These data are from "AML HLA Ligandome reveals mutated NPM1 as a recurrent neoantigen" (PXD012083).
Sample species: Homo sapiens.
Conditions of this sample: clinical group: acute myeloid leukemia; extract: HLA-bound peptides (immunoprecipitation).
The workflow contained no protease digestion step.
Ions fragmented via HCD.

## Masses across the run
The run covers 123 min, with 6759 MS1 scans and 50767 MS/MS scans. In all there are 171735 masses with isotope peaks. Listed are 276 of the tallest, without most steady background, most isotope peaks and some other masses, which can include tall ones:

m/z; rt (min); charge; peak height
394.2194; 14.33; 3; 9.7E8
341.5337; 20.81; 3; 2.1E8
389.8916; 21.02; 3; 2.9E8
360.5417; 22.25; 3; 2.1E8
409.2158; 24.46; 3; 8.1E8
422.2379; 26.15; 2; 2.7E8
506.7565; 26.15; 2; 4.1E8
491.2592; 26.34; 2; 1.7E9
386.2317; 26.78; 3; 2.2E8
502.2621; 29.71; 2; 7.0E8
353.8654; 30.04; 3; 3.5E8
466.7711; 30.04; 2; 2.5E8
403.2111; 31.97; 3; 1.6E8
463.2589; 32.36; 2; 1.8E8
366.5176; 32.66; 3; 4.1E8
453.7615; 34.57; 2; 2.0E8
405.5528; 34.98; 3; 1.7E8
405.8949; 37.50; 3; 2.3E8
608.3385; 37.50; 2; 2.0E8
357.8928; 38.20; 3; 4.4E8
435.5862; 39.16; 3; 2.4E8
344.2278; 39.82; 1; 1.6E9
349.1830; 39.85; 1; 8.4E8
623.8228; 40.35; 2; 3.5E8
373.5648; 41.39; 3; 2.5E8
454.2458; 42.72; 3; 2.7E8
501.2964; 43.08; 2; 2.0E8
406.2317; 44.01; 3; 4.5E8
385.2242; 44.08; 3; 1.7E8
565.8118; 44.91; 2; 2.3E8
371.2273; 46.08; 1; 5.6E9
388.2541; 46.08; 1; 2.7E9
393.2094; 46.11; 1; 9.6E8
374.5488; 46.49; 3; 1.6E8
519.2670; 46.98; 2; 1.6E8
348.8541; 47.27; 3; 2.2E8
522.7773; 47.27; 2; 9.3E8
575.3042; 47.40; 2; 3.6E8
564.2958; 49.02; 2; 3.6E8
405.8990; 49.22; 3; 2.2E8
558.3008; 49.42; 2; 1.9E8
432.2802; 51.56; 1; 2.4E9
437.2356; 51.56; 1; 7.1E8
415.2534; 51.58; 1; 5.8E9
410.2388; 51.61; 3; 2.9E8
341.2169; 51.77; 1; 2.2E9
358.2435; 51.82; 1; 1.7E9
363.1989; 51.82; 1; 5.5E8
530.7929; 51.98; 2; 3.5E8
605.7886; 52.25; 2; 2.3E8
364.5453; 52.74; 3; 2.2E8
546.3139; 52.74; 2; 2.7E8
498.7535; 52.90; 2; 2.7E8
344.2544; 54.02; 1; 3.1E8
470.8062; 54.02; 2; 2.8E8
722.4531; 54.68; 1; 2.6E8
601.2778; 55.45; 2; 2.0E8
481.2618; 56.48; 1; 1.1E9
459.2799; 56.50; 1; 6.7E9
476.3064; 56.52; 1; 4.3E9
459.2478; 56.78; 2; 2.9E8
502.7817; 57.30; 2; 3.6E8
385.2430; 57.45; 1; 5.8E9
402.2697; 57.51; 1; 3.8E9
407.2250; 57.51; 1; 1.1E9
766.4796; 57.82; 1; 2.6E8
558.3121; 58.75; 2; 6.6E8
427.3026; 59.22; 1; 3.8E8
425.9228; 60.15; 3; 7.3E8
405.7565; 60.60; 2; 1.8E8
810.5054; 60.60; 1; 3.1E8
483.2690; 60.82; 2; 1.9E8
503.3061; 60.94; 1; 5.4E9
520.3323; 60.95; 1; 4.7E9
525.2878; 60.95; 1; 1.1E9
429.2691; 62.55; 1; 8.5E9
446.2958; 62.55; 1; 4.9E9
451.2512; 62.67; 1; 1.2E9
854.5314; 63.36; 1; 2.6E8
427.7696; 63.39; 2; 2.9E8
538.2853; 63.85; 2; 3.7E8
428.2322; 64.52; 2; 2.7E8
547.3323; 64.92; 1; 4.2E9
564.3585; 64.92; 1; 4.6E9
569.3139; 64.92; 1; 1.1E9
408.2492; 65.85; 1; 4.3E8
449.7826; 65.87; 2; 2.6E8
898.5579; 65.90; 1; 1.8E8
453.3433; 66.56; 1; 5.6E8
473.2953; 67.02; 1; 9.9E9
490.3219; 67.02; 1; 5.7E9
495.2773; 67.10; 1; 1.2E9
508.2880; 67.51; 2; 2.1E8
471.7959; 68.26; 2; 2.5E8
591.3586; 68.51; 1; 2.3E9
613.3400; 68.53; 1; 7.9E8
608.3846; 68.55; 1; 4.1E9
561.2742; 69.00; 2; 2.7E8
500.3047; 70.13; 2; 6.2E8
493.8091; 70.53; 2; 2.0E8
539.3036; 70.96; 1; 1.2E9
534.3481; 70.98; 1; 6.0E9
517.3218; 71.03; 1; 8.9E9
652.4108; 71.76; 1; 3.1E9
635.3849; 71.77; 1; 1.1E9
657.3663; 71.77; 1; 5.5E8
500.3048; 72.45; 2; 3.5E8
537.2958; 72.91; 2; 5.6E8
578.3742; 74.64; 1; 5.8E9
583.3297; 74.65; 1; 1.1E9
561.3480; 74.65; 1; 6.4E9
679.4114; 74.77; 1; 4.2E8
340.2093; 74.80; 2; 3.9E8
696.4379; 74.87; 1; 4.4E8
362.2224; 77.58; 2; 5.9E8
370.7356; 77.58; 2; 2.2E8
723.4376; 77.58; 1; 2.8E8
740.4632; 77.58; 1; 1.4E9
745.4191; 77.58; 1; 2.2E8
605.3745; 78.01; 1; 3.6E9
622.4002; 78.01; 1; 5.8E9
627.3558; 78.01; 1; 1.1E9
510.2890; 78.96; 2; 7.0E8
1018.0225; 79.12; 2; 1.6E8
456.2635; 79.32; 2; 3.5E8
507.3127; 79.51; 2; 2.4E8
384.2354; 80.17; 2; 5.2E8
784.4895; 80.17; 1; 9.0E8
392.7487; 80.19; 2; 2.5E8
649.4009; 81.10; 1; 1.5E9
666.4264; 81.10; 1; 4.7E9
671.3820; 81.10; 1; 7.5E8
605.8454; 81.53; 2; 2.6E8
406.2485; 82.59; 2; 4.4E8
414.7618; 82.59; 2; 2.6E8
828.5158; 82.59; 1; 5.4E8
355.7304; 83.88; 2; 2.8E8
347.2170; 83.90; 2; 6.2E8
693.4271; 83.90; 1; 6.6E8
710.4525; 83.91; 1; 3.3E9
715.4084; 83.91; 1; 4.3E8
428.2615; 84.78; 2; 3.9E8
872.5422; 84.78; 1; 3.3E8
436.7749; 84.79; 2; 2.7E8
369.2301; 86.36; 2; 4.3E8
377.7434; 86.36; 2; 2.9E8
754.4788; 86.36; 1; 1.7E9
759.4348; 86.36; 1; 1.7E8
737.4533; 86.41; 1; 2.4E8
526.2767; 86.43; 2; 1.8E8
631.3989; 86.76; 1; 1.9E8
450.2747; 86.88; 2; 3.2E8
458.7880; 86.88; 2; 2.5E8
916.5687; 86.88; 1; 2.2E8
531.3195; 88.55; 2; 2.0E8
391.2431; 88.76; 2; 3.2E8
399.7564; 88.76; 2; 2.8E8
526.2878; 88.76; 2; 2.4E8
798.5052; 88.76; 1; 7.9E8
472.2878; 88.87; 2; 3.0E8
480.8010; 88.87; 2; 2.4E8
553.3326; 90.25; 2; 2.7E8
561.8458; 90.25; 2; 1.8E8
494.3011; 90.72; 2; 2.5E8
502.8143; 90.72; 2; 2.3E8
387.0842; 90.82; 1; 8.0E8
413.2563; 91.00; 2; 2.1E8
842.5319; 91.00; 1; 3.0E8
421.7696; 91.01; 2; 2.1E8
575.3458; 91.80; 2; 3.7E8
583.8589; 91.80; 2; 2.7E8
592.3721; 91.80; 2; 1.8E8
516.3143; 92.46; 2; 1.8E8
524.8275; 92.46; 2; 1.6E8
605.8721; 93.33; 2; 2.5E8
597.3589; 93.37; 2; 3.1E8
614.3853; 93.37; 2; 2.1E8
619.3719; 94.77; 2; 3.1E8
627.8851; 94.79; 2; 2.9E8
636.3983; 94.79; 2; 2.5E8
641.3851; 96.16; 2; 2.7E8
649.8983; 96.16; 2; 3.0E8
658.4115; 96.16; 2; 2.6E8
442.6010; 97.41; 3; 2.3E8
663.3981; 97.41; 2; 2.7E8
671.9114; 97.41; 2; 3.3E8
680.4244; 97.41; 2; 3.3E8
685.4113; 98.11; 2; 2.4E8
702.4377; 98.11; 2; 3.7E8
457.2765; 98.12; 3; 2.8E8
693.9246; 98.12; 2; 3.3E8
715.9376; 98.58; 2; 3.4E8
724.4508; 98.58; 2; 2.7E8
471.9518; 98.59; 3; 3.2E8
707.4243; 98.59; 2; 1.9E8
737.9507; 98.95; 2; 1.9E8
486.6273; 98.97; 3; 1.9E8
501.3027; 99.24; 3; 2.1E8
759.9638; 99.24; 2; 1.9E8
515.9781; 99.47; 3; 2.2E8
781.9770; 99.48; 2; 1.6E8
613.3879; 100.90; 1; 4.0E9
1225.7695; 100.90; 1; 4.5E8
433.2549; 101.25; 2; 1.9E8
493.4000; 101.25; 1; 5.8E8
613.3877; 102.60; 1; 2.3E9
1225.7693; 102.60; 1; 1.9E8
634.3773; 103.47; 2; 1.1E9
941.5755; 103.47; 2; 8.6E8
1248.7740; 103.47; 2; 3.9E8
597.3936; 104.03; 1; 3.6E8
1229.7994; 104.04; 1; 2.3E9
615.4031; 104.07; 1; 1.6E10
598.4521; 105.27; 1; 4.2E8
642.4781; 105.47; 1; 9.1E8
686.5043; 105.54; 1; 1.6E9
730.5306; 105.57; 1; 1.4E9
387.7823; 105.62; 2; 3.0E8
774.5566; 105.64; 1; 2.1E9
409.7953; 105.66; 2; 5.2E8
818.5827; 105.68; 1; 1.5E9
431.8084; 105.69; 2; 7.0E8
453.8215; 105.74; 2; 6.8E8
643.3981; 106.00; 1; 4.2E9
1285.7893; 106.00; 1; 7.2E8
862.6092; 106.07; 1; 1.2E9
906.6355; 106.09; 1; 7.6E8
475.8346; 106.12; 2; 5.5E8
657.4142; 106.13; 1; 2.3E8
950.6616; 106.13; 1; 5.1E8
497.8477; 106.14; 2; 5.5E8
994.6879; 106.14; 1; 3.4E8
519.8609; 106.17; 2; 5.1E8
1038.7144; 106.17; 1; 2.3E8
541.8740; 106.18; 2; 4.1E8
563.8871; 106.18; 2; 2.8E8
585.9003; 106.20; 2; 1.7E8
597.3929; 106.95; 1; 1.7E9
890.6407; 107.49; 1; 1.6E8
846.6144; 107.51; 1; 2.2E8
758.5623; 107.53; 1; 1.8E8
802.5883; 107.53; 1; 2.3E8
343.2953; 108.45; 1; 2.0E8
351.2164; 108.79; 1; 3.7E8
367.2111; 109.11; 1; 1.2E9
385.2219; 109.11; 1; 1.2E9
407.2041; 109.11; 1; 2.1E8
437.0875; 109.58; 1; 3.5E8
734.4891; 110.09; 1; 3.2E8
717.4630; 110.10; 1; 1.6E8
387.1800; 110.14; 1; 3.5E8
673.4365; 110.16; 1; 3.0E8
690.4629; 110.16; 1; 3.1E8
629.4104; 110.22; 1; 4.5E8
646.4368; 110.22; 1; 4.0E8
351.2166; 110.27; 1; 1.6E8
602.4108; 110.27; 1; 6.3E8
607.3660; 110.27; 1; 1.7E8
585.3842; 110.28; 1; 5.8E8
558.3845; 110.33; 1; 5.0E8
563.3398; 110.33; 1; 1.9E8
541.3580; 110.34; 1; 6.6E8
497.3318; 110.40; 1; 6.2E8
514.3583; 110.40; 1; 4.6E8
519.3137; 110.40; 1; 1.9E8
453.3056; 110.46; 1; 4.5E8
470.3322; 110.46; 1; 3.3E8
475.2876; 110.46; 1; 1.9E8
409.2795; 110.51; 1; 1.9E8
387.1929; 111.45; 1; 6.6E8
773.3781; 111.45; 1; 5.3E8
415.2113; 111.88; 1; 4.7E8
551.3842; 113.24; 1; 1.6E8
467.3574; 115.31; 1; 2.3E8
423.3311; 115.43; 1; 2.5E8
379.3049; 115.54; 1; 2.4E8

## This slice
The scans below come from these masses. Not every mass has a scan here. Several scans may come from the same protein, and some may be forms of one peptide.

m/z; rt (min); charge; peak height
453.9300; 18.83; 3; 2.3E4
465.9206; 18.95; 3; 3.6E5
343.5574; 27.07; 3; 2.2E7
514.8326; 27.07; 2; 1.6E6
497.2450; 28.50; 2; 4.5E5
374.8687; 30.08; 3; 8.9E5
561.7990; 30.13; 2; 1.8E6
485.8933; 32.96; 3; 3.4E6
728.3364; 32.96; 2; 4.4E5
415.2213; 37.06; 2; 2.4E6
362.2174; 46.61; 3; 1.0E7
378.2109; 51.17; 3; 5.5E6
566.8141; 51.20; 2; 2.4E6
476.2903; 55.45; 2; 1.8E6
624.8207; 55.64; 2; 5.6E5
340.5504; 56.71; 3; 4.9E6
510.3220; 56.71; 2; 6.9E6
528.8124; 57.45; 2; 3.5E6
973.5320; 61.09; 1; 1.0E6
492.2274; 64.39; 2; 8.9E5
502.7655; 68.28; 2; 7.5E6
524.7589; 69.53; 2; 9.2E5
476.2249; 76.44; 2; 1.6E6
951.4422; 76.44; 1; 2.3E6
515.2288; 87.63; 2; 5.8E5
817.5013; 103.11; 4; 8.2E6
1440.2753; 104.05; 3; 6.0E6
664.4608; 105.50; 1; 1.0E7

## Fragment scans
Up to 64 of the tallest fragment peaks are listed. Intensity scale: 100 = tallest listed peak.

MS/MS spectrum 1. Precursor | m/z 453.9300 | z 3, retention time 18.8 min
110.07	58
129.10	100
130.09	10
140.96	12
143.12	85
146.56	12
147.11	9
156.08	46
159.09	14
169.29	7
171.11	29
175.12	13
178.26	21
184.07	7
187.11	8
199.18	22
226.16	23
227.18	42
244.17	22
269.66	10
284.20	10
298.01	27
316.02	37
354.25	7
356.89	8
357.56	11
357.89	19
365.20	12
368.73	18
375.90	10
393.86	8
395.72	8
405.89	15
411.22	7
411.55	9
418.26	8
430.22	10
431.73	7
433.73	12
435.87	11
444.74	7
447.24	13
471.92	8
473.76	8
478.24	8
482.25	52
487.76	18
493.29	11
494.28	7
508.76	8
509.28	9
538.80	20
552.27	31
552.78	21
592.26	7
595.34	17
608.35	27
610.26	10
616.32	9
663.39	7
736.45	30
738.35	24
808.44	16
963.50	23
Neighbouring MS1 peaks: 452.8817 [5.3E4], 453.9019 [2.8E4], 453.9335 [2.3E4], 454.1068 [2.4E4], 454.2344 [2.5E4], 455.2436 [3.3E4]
Peak identities: 156.08 = y1 +H | 610.26 = y5 | 738.35 = y6 +K | 433.73 = y7(2+) +K | 963.50 = y8 +P | 482.25 = y8(2+) | 538.80 = y9(2+) +L | 595.34 = y10(2+) +L | 171.11 = b2 +AV | 284.20 = b3 +L | 592.26 = y5-H2O | 143.12 = a2 | 354.25 = PKK internal | 110.07 = Imm-H
Top candidate: AVLLPKKTESHH (prob. 98%)

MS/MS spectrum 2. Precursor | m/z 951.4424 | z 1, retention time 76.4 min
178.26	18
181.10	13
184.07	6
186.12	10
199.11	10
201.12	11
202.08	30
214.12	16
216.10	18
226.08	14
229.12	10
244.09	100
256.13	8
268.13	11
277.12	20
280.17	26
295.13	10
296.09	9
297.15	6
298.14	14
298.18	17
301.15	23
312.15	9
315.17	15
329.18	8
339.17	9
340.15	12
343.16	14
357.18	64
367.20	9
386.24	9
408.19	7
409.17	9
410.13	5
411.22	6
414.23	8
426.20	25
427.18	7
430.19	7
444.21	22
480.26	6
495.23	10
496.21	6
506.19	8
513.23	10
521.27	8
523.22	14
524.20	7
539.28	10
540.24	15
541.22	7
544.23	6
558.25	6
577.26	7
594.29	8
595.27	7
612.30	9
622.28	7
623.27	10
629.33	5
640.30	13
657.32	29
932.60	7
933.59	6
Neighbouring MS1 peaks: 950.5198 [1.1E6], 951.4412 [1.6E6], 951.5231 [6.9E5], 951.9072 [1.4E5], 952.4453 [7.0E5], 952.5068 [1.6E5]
Peak identities: 295.13 = y2 +EF | 595.27 = y5 +SNV | 244.09 = b2 +NE | 357.18 = b3 +L | 444.21 = b4 +S | 558.25 = b5 +N | 657.32 = b6 +V | 277.12 = y2-H2O | 577.26 = y5-H2O | 426.20 = b4-H2O | 427.18 = b4-NH3 | 540.24 = b5-H2O | 541.22 = b5-NH3 | 640.30 = b6-NH3 | 216.10 = a2 | 329.18 = a3 | 629.33 = a6 | 297.15 = LSN-H2O internal | 301.15 = SNV internal | 315.17 = LSN internal | 343.16 = NVE internal | 414.23 = LSNV internal | 430.19 = SNVE internal
Top candidate: NELSNVEF (prob. 98%)

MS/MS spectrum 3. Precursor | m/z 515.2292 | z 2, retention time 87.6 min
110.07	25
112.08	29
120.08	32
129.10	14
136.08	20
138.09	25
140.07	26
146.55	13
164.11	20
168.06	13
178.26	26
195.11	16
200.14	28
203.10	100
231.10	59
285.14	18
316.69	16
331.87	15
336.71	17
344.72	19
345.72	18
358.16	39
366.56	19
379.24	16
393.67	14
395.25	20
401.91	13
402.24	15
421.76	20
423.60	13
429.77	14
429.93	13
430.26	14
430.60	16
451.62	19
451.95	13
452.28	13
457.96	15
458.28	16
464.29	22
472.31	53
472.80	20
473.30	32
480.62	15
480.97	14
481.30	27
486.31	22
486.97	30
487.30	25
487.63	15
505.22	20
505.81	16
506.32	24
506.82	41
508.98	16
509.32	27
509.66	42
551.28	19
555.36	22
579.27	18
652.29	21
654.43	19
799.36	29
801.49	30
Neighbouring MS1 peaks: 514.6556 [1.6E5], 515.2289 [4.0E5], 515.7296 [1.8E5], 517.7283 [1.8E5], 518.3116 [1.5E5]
Peak identities: 358.16 = y3 +HAM | 505.22 = y4 +F | 652.29 = y5 +F | 799.36 = y6 +F | 231.10 = b2 +TE | 203.10 = a2 | 579.27 = FFFH internal | 110.07 = Imm-H | 120.08 = Imm-F
Top candidate: TEFFFHAM (prob. 80%)

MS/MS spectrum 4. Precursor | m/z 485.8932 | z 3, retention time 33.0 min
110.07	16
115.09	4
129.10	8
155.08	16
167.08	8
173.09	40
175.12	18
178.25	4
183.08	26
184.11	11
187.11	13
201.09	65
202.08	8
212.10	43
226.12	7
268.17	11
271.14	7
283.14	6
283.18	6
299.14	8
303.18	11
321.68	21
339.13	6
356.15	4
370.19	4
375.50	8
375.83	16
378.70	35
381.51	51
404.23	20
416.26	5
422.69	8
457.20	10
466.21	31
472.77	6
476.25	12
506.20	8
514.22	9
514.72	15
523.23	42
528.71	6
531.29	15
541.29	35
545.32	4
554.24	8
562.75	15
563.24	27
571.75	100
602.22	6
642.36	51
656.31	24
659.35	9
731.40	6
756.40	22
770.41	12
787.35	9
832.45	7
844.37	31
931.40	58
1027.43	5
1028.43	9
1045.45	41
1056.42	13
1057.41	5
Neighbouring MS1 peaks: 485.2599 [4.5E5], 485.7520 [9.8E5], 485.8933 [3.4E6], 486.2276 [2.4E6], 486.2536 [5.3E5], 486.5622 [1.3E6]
Peak identities: 175.12 = y1 +R | 303.18 = y2 +Q | 404.23 = y3 +T | 541.29 = y4 +H | 271.14 = y4(2+) | 656.31 = y5 +D | 787.35 = y6 +M | 844.37 = y7 +G | 422.69 = y7(2+) | 931.40 = y8 +S | 466.21 = y8(2+) | 1045.45 = y9 +N | 523.23 = y9(2+) | 571.75 = y10(2+) +P | 381.51 = y10(3+) | 201.09 = b2 +EA | 457.20 = y8-H2O(2+) | 1027.43 = y9-H2O | 1028.43 = y9-NH3 | 514.22 = y9-H2O(2+) | 514.72 = y9-NH3(2+) | 562.75 = y10-H2O(2+) | 563.24 = y10-NH3(2+) | 183.08 = b2-H2O | 173.09 = a2 | 184.11 = PN-CO internal | 212.10 = PN internal | 299.14 = PNS internal | 356.15 = PNSG internal | 602.22 = PNSGMD internal | 110.07 = Imm-H
Top candidate: EAIPNSGMDHTQR (prob. 99%)

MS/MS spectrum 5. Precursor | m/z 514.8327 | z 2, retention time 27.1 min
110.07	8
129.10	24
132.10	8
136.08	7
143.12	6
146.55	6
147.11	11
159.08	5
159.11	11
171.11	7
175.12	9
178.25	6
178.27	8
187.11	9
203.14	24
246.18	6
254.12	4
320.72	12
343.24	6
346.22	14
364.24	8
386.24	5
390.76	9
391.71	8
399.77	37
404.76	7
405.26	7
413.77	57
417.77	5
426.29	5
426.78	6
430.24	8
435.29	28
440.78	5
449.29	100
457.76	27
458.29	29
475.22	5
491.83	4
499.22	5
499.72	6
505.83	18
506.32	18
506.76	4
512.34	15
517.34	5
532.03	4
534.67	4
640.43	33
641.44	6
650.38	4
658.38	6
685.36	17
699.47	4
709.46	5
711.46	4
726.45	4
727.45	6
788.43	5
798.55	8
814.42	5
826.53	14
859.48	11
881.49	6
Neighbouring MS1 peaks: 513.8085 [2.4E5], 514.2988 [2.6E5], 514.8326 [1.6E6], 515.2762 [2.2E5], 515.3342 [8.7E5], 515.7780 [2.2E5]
Peak identities: 132.10 = y1 +L | 203.14 = y2 +A | 517.34 = y5 +KSV | 512.34 = b4 | 640.43 = b5 +K | 320.72 = b5(2+) | 727.45 = b6 +S | 364.24 = b6(2+) | 826.53 = b7 +V | 413.77 = b7(2+) | 449.29 = b8(2+) +A | 254.12 = b2-NH3 | 709.46 = b6-H2O | 404.76 = b7-H2O(2+) | 699.47 = a6 | 505.83 = p-H2O(2+) | 506.32 = p-NH3(2+) | 143.12 = VA-CO internal | 159.11 = SV-CO internal | 171.11 = VA internal | 187.11 = SV internal | 386.24 = KSVA internal | 405.26 = b7-H2O(2+) 13C
Top candidate: NRKIKSVAL (prob. 95%)

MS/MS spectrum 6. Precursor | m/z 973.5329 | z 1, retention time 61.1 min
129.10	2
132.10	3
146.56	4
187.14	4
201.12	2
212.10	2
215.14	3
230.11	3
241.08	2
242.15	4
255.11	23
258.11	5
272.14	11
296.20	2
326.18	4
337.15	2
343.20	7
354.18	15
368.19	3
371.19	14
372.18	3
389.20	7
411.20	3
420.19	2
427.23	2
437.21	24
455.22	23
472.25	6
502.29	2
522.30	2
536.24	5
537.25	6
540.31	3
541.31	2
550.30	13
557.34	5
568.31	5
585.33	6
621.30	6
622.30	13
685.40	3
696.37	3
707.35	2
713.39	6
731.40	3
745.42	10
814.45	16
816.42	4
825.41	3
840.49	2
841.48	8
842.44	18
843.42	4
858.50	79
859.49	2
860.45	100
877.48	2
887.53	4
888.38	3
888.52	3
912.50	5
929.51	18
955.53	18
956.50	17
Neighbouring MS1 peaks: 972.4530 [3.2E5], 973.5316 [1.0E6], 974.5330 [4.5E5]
Peak identities: 132.10 = y1 +L | 389.20 = y3 +QE | 502.29 = y4 +I | 858.50 = y7 +RVT | 272.14 = b2 +DR | 472.25 = b4 +VT | 585.33 = b5 +I | 713.39 = b6 +Q | 842.44 = b7 +E | 371.19 = y3-H2O | 840.49 = y7-H2O | 841.48 = y7-NH3 | 455.22 = b4-NH3 | 568.31 = b5-NH3 | 696.37 = b6-NH3 | 825.41 = b7-NH3 | 557.34 = a5 | 685.40 = a6 | 955.53 = p-H2O | 956.50 = p-NH3
Top candidate: DRVTIQEL (prob. 80%); ISRDLQEL (prob. 20%)
Different peptides fit this precursor.

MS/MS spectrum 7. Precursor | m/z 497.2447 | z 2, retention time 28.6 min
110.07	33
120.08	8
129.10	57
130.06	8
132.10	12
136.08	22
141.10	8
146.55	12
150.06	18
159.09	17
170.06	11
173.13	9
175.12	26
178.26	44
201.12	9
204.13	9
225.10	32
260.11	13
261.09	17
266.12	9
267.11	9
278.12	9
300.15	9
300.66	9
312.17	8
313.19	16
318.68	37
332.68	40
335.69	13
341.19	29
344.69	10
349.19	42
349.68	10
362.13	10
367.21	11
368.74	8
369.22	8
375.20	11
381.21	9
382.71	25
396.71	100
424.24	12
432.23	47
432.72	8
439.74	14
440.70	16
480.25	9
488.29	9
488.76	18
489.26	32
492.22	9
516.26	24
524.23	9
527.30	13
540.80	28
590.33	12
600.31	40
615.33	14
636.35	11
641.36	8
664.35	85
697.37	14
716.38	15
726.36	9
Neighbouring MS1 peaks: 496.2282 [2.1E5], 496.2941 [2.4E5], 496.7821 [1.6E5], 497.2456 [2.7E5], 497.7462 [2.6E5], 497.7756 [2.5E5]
Peak identities: 150.06 = y1 +M | 278.12 = y2 +Q | 225.10 = b2 +SH | 516.26 = b4 +KY | 615.33 = b5 +V | 716.38 = b6 +T | 260.11 = y2-H2O | 261.09 = y2-NH3 | 362.13 = y3-NH3 | 349.68 = b6-H2O(2+) | 110.07 = Imm-H | 136.08 = Imm-Y
Top candidate: SHKYVTQM (prob. 98%)

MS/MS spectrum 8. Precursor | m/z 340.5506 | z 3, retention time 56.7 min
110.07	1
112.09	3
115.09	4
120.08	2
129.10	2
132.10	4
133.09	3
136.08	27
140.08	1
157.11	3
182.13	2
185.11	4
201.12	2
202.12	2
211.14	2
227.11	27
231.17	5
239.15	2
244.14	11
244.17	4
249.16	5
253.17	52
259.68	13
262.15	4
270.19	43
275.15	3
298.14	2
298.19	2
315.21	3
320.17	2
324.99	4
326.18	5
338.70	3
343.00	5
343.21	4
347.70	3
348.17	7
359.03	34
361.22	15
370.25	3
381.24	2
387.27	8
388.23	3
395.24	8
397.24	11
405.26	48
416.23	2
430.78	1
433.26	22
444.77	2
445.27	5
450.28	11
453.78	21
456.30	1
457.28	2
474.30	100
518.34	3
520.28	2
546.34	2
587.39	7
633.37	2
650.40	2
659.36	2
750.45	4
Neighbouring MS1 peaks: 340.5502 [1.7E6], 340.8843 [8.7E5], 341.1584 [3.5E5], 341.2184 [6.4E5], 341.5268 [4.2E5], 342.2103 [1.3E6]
Peak identities: 132.10 = y1 +L | 231.17 = y2 +V | 387.27 = y3 +R | 474.30 = y4 +S | 587.39 = y5 +I | 750.45 = y6 +Y | 453.78 = y7(2+) +R | 270.19 = b2 +IR | 433.26 = b3 +Y | 546.34 = b4 +I | 633.37 = b5 +S | 395.24 = b6(2+) +R | 444.77 = b7(2+) +V | 370.25 = y3-NH3 | 456.30 = y4-H2O | 457.28 = y4-NH3 | 445.27 = y7-NH3(2+) | 253.17 = b2-NH3 | 416.23 = b3-NH3 | 405.26 = a3 | 518.34 = a4 | 201.12 = IS internal | 244.14 = SR internal | 320.17 = RY internal | 343.21 = SRV internal | 520.28 = RYIS internal | 112.09 = Imm-R-NH3 | 136.08 = Imm-Y
Top candidate: IRYISRVL (prob. 99%)

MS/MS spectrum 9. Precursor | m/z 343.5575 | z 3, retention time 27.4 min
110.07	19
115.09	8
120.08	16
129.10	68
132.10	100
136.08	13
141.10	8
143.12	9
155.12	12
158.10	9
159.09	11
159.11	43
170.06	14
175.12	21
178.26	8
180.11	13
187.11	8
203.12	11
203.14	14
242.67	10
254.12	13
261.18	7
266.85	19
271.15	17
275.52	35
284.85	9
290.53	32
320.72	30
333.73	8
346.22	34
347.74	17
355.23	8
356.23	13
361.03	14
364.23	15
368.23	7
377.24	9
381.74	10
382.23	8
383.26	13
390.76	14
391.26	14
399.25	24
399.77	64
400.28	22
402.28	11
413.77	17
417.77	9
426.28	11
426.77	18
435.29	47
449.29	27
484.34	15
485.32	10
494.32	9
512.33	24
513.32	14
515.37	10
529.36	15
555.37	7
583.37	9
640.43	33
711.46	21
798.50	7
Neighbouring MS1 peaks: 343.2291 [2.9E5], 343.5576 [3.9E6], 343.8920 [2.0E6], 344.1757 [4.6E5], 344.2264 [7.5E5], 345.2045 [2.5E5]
Same neutral mass as scan 5, at another charge and at about the same time. Shared peaks include that scan's b4, b5, b5(2+), b6(2+), b7(2+), b8(2+), y1 and y2.
Peak identities: 132.10 = y1 +L | 203.14 = y2 +A | 271.15 = b2 +NR | 399.25 = b3 +K | 512.33 = b4 +I | 640.43 = b5 +K | 320.72 = b5(2+) | 364.23 = b6(2+) +S | 413.77 = b7(2+) +V | 449.29 = b8(2+) +A | 254.12 = b2-NH3 | 494.32 = b4-H2O | 355.23 = b6-H2O(2+) | 484.34 = a4
Top candidate: NRKIKSVAL (prob. 99%)

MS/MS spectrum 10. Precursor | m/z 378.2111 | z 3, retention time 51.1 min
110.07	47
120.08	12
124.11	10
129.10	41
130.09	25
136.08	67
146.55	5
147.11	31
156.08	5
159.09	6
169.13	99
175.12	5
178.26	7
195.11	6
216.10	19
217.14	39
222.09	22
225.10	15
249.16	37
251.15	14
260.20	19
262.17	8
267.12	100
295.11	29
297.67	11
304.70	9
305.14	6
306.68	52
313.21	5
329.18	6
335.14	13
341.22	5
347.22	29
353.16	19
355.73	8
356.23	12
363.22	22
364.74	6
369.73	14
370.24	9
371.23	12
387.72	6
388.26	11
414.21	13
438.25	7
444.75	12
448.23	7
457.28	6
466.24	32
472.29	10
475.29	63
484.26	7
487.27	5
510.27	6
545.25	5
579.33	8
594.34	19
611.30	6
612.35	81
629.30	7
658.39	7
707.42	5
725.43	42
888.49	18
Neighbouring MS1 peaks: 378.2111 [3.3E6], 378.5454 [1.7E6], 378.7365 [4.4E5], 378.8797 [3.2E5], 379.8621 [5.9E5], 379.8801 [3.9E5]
Peak identities: 147.11 = y1 +K | 260.20 = y2 +L | 475.29 = y4 +SQ | 612.35 = y5 +H | 306.68 = y5(2+) | 725.43 = y6 +I | 363.22 = y6(2+) | 888.49 = y7 +Y | 444.75 = y7(2+) | 510.27 = y8(2+) +M | 129.10 = y1-H2O | 130.09 = y1-NH3 | 370.24 = y3-H2O | 371.23 = y3-NH3 | 457.28 = y4-H2O | 594.34 = y5-H2O | 297.67 = y5-H2O(2+) | 707.42 = y6-H2O | 217.14 = a2 | 216.10 = SQ internal | 225.10 = HS internal | 251.15 = IH internal | 267.12 = MY-CO internal | 295.11 = MY internal | 329.18 = SQL internal | 335.14 = HSQ-H2O internal | 353.16 = HSQ internal | 414.21 = YIH internal | 466.24 = IHSQ internal | 545.25 = MYIH internal | 110.07 = Imm-H | 136.08 = Imm-Y
Top candidate: LMYIHSQLK (prob. 99%)

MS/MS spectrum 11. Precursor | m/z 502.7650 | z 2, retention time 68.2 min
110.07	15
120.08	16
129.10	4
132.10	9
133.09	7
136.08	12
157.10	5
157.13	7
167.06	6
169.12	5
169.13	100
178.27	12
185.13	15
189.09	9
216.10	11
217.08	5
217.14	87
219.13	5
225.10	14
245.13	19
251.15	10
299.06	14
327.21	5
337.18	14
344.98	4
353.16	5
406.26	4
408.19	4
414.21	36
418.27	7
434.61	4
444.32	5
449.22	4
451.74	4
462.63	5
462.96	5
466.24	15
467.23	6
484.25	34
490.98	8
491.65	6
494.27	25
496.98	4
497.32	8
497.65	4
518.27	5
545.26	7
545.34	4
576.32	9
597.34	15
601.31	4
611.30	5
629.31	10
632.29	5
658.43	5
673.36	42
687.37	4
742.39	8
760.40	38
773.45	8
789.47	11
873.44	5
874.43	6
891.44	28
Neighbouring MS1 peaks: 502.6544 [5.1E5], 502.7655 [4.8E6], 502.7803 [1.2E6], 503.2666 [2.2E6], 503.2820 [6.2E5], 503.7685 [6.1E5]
Relative to scan 10, this peptide measures about 128.10 Da lighter. Shifted by that mass: that scan's y2 to 132.10 (y1 here), y5 to 484.25 (y4 here), y6 to 597.34 (y5 here), y7 to 760.40 (y6 here).
Peak identities: 132.10 = y1 +L | 484.25 = y4 +HSQ | 597.34 = y5 +I | 760.40 = y6 +Y | 891.44 = y7 +M | 245.13 = b2 +LM | 408.19 = b3 +Y | 873.44 = b7 | 466.24 = y4-H2O | 467.23 = y4-NH3 | 742.39 = y6-H2O | 217.14 = a2 | 353.16 = HSQ internal | 414.21 = YIH internal | 545.26 = MYIH internal | 110.07 = Imm-H | 136.08 = Imm-Y
Top candidate: LMYIHSQL (prob. 99%)

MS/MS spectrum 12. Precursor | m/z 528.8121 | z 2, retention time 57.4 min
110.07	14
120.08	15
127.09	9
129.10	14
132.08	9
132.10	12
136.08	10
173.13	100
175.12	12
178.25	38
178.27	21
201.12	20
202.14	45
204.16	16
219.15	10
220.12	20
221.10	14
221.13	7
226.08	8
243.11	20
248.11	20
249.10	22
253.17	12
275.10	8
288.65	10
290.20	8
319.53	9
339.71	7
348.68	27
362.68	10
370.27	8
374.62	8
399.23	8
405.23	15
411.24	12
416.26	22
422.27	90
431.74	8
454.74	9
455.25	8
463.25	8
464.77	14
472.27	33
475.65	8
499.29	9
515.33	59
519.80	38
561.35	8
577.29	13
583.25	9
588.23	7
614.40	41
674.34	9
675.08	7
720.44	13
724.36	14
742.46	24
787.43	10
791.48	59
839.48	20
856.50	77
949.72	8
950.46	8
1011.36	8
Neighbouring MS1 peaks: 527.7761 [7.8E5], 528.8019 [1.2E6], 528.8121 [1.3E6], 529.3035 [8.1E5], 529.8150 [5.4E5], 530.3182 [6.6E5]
Peak identities: 175.12 = y1 +R | 416.26 = y3 +QL | 515.33 = y4 +V | 614.40 = y5 +V | 742.46 = y6 +Q | 856.50 = y7 +N | 201.12 = b2 +SI | 399.23 = y3-NH3 | 839.48 = y7-NH3 | 173.13 = a2
Top candidate: SINQVVQLR (prob. 99%)

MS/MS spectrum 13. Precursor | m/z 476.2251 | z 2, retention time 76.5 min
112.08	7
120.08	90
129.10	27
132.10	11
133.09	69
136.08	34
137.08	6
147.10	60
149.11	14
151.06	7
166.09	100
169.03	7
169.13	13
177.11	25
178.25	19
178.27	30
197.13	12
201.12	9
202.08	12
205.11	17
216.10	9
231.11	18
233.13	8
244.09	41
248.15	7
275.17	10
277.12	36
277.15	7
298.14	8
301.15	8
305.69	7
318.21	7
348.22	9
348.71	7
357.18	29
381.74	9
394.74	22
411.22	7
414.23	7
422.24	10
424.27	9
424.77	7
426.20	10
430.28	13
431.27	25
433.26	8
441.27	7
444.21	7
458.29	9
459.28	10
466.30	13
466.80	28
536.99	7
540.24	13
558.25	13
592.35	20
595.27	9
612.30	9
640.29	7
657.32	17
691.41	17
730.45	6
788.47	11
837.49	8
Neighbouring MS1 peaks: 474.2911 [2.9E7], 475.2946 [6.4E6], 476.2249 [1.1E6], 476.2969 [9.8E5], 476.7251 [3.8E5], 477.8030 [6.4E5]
The same neutral mass as scan 2, in a different charge state and at about the same time. Recurring here: that scan's b2, b3, b4, b5, b6 and y5.
Peak identities: 166.09 = y1 +F | 595.27 = y5 | 244.09 = b2 +NE | 357.18 = b3 +L | 444.21 = b4 +S | 558.25 = b5 +N | 657.32 = b6 +V | 277.12 = y2-H2O | 426.20 = b4-H2O | 540.24 = b5-H2O | 640.29 = b6-NH3 | 216.10 = a2 | 301.15 = SNV internal | 414.23 = LSNV internal | 120.08 = Imm-F
Top candidate: NELSNVEF (prob. 99%)

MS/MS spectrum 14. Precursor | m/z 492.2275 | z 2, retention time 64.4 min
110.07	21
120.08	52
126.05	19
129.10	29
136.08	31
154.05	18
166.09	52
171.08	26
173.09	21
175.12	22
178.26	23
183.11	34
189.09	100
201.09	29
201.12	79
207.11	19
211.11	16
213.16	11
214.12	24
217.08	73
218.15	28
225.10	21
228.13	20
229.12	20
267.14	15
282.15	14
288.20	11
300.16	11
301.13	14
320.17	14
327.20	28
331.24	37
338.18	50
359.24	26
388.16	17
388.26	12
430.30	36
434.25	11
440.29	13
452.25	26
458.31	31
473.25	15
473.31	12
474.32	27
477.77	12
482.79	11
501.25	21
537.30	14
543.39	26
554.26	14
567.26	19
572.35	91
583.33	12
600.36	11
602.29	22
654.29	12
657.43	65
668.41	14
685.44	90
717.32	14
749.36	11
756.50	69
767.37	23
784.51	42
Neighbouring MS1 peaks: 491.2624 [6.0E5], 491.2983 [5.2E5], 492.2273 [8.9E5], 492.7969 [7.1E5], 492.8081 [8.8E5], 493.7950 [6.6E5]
Peak identities: 166.09 = y1 +F | 267.14 = y2 +T | 567.26 = y4 +HY | 654.29 = y5 +S | 767.37 = y6 +L | 217.08 = b2 +SE | 554.26 = b5 +LSH | 717.32 = b6 +Y | 749.36 = y6-H2O | 189.09 = a2 | 320.17 = LSH-H2O internal | 338.18 = LSH internal | 388.16 = SHY internal | 501.25 = LSHY internal | 110.07 = Imm-H | 120.08 = Imm-F | 136.08 = Imm-Y
Top candidate: SELSHYTF (prob. 99%)
Likely co-fragmented peptide: EVVNIVLAK (2+), giving 218.15 = y2 | 229.12 = b2 | 331.24 = y3 | 430.30 = y4 | 543.39 = y5 | 657.43 = y6 | 756.50 = y7

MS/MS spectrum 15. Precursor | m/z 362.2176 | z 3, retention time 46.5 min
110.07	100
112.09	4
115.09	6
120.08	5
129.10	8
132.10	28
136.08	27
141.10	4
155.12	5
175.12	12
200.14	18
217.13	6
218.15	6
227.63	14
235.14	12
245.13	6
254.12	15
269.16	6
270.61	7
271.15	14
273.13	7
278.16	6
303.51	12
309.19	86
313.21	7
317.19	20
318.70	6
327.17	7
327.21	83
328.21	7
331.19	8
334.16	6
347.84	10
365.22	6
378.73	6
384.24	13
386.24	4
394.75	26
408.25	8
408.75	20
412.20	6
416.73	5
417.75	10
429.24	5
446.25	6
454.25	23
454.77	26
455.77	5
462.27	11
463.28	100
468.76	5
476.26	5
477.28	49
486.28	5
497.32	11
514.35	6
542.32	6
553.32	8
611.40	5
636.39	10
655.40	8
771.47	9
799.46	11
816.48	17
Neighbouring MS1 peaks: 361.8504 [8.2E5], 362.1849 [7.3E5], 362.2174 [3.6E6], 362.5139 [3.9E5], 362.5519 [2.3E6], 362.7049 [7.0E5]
Peak identities: 132.10 = y1 +L | 269.16 = y2 +H | 271.15 = b2 +NR | 384.24 = b3 +L | 497.32 = b4 +I | 327.21 = b5(2+) +R | 816.48 = b6 +Y | 408.75 = b6(2+) | 477.28 = b7(2+) +H | 254.12 = b2-NH3 | 636.39 = b5-NH3 | 318.70 = b5-NH3(2+) | 799.46 = b6-NH3 | 468.76 = b7-NH3(2+) | 110.07 = Imm-H | 112.09 = Imm-R-NH3 | 136.08 = Imm-Y
Top candidate: NRLIRYHL (prob. 99%)

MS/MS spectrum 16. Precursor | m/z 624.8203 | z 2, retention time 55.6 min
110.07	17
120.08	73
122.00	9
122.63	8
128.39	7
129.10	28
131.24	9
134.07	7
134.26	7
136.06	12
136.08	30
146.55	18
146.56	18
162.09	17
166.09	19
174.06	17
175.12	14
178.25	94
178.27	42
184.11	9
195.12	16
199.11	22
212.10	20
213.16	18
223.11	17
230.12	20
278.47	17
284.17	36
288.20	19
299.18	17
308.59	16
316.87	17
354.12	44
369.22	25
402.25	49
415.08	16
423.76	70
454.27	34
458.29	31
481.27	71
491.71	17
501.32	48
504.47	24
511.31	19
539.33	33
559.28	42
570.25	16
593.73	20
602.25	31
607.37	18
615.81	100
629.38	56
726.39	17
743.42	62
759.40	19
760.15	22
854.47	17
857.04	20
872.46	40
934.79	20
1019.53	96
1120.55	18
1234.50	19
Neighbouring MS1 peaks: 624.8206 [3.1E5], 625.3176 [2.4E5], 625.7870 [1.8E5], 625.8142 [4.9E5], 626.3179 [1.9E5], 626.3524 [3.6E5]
Peak identities: 288.20 = y2 +RI | 402.25 = y3 +N | 501.32 = y4 +V | 629.38 = y5 +Q | 743.42 = y6 +N | 872.46 = y7 +E | 1019.53 = y8 +F | 230.12 = b2 +QT | 559.28 = b9(2+) | 726.39 = y6-NH3 | 854.47 = y7-H2O | 212.10 = b2-H2O | 602.25 = b5-H2O | 615.81 = p-H2O(2+) | 120.08 = Imm-F
Top candidate: QTFENQVNRI (prob. 99%)

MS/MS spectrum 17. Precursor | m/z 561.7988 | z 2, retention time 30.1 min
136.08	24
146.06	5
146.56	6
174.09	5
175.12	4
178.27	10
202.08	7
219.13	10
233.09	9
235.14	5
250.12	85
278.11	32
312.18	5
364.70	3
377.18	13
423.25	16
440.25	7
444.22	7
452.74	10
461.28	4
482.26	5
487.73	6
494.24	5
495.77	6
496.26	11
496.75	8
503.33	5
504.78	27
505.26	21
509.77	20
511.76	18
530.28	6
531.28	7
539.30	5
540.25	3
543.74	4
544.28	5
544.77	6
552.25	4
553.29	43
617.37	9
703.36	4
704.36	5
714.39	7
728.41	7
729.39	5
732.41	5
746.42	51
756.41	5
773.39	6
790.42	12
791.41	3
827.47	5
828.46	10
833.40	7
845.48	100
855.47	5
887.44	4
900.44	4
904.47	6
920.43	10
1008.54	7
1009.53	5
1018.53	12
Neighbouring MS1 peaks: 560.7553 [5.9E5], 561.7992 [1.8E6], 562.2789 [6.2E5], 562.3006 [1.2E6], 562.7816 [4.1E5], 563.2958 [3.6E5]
Peak identities: 219.13 = y2 +SL | 617.37 = y5 +RKN | 746.42 = y6 +E | 845.48 = y7 +V | 423.25 = y7(2+) | 1008.54 = y8 +Y | 504.78 = y8(2+) | 278.11 = b2 +NY | 377.18 = b3 +V | 790.42 = b6 +ERK | 904.47 = b7 +N | 452.74 = b7(2+) | 496.26 = b8(2+) +S | 728.41 = y6-H2O | 729.39 = y6-NH3 | 827.47 = y7-H2O | 828.46 = y7-NH3 | 495.77 = y8-H2O(2+) | 773.39 = b6-NH3 | 887.44 = b7-NH3 | 444.22 = b7-NH3(2+) | 487.73 = b8-NH3(2+) | 250.12 = a2 | 553.29 = p-NH3(2+) | 174.09 = NS-CO internal | 202.08 = NS internal | 136.08 = Imm-Y
Top candidate: NYVERKNSL (prob. 99%)

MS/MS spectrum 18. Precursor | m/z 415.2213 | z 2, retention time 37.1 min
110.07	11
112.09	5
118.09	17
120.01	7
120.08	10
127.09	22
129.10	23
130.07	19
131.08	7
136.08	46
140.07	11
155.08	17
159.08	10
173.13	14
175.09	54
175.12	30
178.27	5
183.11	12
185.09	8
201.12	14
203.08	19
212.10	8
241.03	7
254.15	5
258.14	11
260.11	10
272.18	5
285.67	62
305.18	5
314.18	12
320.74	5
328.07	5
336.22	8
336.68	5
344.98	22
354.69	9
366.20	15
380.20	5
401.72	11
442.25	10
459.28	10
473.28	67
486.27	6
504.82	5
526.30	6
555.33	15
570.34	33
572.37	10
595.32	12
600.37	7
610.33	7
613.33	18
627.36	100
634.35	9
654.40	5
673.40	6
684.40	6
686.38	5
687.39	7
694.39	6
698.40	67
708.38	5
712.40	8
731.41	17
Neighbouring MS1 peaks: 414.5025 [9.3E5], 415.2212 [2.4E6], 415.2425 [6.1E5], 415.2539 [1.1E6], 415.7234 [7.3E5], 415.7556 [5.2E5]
Peak identities: 175.12 = y1 +R | 473.28 = y5 | 570.34 = y6 +P | 285.67 = y6(2+) | 627.36 = y7 +G | 314.18 = y7(2+) | 698.40 = y8 +A | 203.08 = b2 +MA | 260.11 = b3 +G | 610.33 = y7-NH3 | 175.09 = a2 | 127.09 = GP-CO internal | 155.08 = GP internal | 212.10 = GPG internal | 112.09 = Imm-R-NH3
Top candidate: MAGPGGLAR (prob. 99%)

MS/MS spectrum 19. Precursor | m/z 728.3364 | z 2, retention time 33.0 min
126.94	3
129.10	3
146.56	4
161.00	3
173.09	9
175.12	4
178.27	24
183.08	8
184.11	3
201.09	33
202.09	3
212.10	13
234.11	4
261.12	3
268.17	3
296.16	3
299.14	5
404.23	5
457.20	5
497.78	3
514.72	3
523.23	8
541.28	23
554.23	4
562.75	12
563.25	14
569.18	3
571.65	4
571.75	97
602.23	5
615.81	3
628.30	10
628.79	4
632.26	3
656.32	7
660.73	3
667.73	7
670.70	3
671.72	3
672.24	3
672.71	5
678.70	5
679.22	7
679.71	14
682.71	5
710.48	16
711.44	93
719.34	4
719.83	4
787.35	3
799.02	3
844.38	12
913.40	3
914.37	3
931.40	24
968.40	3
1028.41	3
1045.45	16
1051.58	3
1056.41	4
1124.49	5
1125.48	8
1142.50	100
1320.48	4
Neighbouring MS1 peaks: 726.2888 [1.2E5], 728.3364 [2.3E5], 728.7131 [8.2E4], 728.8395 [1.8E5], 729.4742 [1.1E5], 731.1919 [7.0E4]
Same neutral mass as scan 4, at another charge and at about the same time. The peaks in common include that scan's y4, y5, y6, y7, y8, y9, y9(2+) and y10(2+).
Peak identities: 175.12 = y1 +R | 404.23 = y3 +TQ | 541.28 = y4 +H | 656.32 = y5 +D | 787.35 = y6 +M | 844.38 = y7 +G | 931.40 = y8 +S | 1045.45 = y9 +N | 523.23 = y9(2+) | 1142.50 = y10 +P | 571.75 = y10(2+) | 628.30 = y11(2+) +I | 201.09 = b2 +EA | 913.40 = y8-H2O | 914.37 = y8-NH3 | 457.20 = y8-H2O(2+) | 1028.41 = y9-NH3 | 514.72 = y9-NH3(2+) | 1124.49 = y10-H2O | 1125.48 = y10-NH3 | 562.75 = y10-H2O(2+) | 563.25 = y10-NH3(2+) | 183.08 = b2-H2O | 296.16 = b3-H2O | 173.09 = a2 | 719.34 = p-H2O(2+) | 719.83 = p-NH3(2+) | 184.11 = PN-CO internal | 212.10 = PN internal | 299.14 = PNS internal | 602.23 = PNSGMD internal
Top candidate: EAIPNSGMDHTQR (prob. 99%)

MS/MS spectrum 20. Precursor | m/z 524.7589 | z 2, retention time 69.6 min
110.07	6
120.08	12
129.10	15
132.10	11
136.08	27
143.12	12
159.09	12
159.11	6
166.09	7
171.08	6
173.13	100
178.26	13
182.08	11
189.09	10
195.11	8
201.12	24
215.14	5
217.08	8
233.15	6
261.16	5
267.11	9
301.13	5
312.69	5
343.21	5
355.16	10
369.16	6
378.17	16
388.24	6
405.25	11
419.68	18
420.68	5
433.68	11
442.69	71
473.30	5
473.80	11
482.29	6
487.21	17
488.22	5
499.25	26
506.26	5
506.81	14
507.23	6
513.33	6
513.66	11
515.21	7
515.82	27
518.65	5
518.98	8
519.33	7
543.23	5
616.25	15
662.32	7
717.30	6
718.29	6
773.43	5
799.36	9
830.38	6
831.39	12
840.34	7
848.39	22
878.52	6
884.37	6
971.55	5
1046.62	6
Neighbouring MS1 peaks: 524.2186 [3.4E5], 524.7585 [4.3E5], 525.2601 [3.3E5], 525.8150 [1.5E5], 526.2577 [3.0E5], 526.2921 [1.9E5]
Peak identities: 132.10 = y1 +L | 233.15 = y2 +T | 499.25 = y4 +HE | 662.32 = y5 +Y | 848.39 = y6 +W | 201.12 = b2 +TV | 215.14 = y2-H2O | 830.38 = y6-H2O | 173.13 = a2 | 487.21 = WYH internal | 616.25 = WYHE internal | 110.07 = Imm-H | 136.08 = Imm-Y | 159.09 = Imm-W
Top candidate: TVWYHETL (prob. 90%)

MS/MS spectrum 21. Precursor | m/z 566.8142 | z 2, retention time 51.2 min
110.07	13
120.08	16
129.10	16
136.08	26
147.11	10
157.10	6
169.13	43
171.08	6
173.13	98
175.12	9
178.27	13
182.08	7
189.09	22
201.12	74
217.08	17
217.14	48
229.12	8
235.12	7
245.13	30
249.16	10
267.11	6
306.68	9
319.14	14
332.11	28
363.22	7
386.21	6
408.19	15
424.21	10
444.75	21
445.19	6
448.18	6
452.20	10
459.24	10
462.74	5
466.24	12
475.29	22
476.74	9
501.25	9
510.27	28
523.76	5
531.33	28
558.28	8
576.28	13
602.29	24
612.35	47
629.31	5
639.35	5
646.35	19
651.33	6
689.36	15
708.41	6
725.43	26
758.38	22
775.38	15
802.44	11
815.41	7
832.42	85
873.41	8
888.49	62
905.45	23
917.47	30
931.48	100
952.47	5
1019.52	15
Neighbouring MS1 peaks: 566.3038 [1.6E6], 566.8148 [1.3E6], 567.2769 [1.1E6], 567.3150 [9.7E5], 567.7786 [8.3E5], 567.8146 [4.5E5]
Same neutral mass as scan 10, in a different charge state and at about the same time. Recurring here: that scan's y4, y5, y5(2+), y6, y6(2+), y7, y7(2+) and y8(2+).
Peak identities: 147.11 = y1 +K | 475.29 = y4 +SQL | 612.35 = y5 +H | 306.68 = y5(2+) | 725.43 = y6 +I | 363.22 = y6(2+) | 888.49 = y7 +Y | 444.75 = y7(2+) | 510.27 = y8(2+) +M | 245.13 = b2 +LM | 408.19 = b3 +Y | 129.10 = y1-H2O | 708.41 = y6-NH3 | 217.14 = a2 | 466.24 = IHSQ internal | 110.07 = Imm-H | 136.08 = Imm-Y
Top candidate: LMYIHSQLK (prob. 99%)
Likely co-fragmented peptide: SEDLLKEHY (2+), giving 182.08 = y1 | 217.08 = b2 | 319.14 = y2 | 332.11 = b3 | 445.19 = b4 | 448.18 = y3 | 558.28 = b5 | 576.28 = y4 | 689.36 = y5 | 802.44 = y6 | 917.47 = y7 | 952.47 = b8

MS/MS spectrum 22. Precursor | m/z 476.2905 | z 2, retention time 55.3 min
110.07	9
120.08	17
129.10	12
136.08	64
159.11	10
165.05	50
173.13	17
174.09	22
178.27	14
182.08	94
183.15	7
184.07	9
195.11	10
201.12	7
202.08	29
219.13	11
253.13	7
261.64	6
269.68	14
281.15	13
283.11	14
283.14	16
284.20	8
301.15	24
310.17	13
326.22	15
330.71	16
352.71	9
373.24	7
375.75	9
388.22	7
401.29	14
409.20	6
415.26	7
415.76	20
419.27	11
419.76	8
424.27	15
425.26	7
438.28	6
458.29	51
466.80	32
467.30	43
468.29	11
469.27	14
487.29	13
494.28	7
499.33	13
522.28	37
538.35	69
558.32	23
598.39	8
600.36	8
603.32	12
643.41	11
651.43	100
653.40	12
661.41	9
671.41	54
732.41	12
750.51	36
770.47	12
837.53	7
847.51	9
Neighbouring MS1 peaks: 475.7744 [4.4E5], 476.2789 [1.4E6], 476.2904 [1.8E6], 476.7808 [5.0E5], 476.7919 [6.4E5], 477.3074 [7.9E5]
Peak identities: 401.29 = y3 +RLI | 538.35 = y4 +H | 269.68 = y4(2+) | 651.43 = y5 +L | 326.22 = y5(2+) | 750.51 = y6 +V | 375.75 = y6(2+) | 837.53 = y7 +S | 419.27 = y7(2+) | 202.08 = b2 +NS | 301.15 = b3 +V | 184.07 = b2-H2O | 283.14 = b3-H2O | 174.09 = a2 | 110.07 = Imm-H
Top candidate: NSVLHRLI (prob. 99%)

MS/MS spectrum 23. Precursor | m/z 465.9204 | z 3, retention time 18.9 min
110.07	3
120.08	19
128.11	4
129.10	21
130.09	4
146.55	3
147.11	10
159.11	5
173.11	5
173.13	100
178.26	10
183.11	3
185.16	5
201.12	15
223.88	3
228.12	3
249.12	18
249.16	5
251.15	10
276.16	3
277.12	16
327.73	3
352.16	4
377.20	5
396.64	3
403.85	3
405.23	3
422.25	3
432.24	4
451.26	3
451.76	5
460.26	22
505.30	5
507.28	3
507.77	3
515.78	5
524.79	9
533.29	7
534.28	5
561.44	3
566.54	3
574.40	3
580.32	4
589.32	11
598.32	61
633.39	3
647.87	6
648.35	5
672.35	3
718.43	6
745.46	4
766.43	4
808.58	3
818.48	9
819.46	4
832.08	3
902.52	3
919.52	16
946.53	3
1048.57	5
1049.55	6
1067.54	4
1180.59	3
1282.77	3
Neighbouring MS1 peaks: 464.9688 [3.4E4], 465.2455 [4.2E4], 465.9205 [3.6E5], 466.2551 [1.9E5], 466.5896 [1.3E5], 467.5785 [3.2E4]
Peak identities: 147.11 = y1 +K | 276.16 = y2 +E | 377.20 = y3 +T | 505.30 = y4 +K | 818.48 = y7 +GQK | 919.52 = y8 +T | 460.26 = y8(2+) | 1048.57 = y9 +E | 524.79 = y9(2+) | 598.32 = y10(2+) +F | 432.24 = y11(3+) +V | 201.12 = b2 +TV | 129.10 = y1-H2O | 130.09 = y1-NH3 | 451.26 = y8-H2O(2+) | 451.76 = y8-NH3(2+) | 515.78 = y9-H2O(2+) | 589.32 = y10-H2O(2+) | 183.11 = b2-H2O | 173.13 = a2 | 249.12 = FE-CO internal | 277.12 = FE internal | 120.08 = Imm-F
Top candidate: TVFETGQKKTEK (prob. 99%)

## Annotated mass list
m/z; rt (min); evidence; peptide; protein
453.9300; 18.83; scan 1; AVLLPKKTESHH; H2AC4 (or a close relative)
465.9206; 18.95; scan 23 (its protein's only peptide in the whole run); TVFETGQKKTEK; CDC40 (rests on one peptide)
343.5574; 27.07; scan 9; NRKIKSVAL; SLC44A1
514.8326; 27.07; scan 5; NRKIKSVAL; SLC44A1
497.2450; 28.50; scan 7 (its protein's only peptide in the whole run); SHKYVTQM; MBNL1 (rests on one peptide)
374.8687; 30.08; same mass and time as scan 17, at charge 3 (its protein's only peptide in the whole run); NYVERKNSL; NCK2 (rests on one peptide)
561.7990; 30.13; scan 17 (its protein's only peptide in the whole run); NYVERKNSL; NCK2 (rests on one peptide)
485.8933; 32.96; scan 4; EAIPNSGMDHTQR; SLC44A1
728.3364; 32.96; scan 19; EAIPNSGMDHTQR; SLC44A1
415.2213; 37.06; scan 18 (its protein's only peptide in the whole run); MAGPGGLAR; ELK1 (rests on one peptide)
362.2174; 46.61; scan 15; NRLIRYHL; SLC44A1
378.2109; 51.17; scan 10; LMYIHSQLK; SLC44A1
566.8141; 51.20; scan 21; LMYIHSQLK; SLC44A1
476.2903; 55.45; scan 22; NSVLHRLI; SLC44A1
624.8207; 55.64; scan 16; QTFENQVNRI; POLR2A
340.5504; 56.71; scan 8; IRYISRVL; SLC44A1
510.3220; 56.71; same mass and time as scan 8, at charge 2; IRYISRVL; SLC44A1
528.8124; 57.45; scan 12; SINQVVQLR; POLR2A
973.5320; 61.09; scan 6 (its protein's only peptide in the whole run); DRVTIQEL (uncertain); BECN1, if the peptide is right (rests on one peptide)
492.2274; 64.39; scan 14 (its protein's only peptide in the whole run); SELSHYTF; PAQR8 (rests on one peptide)
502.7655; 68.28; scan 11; LMYIHSQL; SLC44A1
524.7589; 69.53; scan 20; TVWYHETL; MSH6
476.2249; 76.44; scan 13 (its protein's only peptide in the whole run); NELSNVEF; TRMT2A (rests on one peptide)
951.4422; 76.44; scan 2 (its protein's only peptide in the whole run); NELSNVEF; TRMT2A (rests on one peptide)
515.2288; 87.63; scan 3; TEFFFHAM (uncertain); POLR2A, if the peptide is right
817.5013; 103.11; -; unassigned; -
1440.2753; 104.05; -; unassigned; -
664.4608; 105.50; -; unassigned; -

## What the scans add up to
- Scans 4, 5, 8, 9, 10, 11, 15, 19, 21 and 22: 7 peptides of Choline transporter-like protein 1 (SLC44A1, Q8WWI5). These scans cover residues 77-89, 104-112, 198-205, 233-240, 433-440 and 460-468 of its 657 residues.
- Scans 12 and 16: 2 peptides of DNA-directed RNA polymerase II subunit RPB1 (POLR2A, P24928). These scans cover residues 735-744 and 882-890 of its 1970 residues. Scan 3 may belong here too.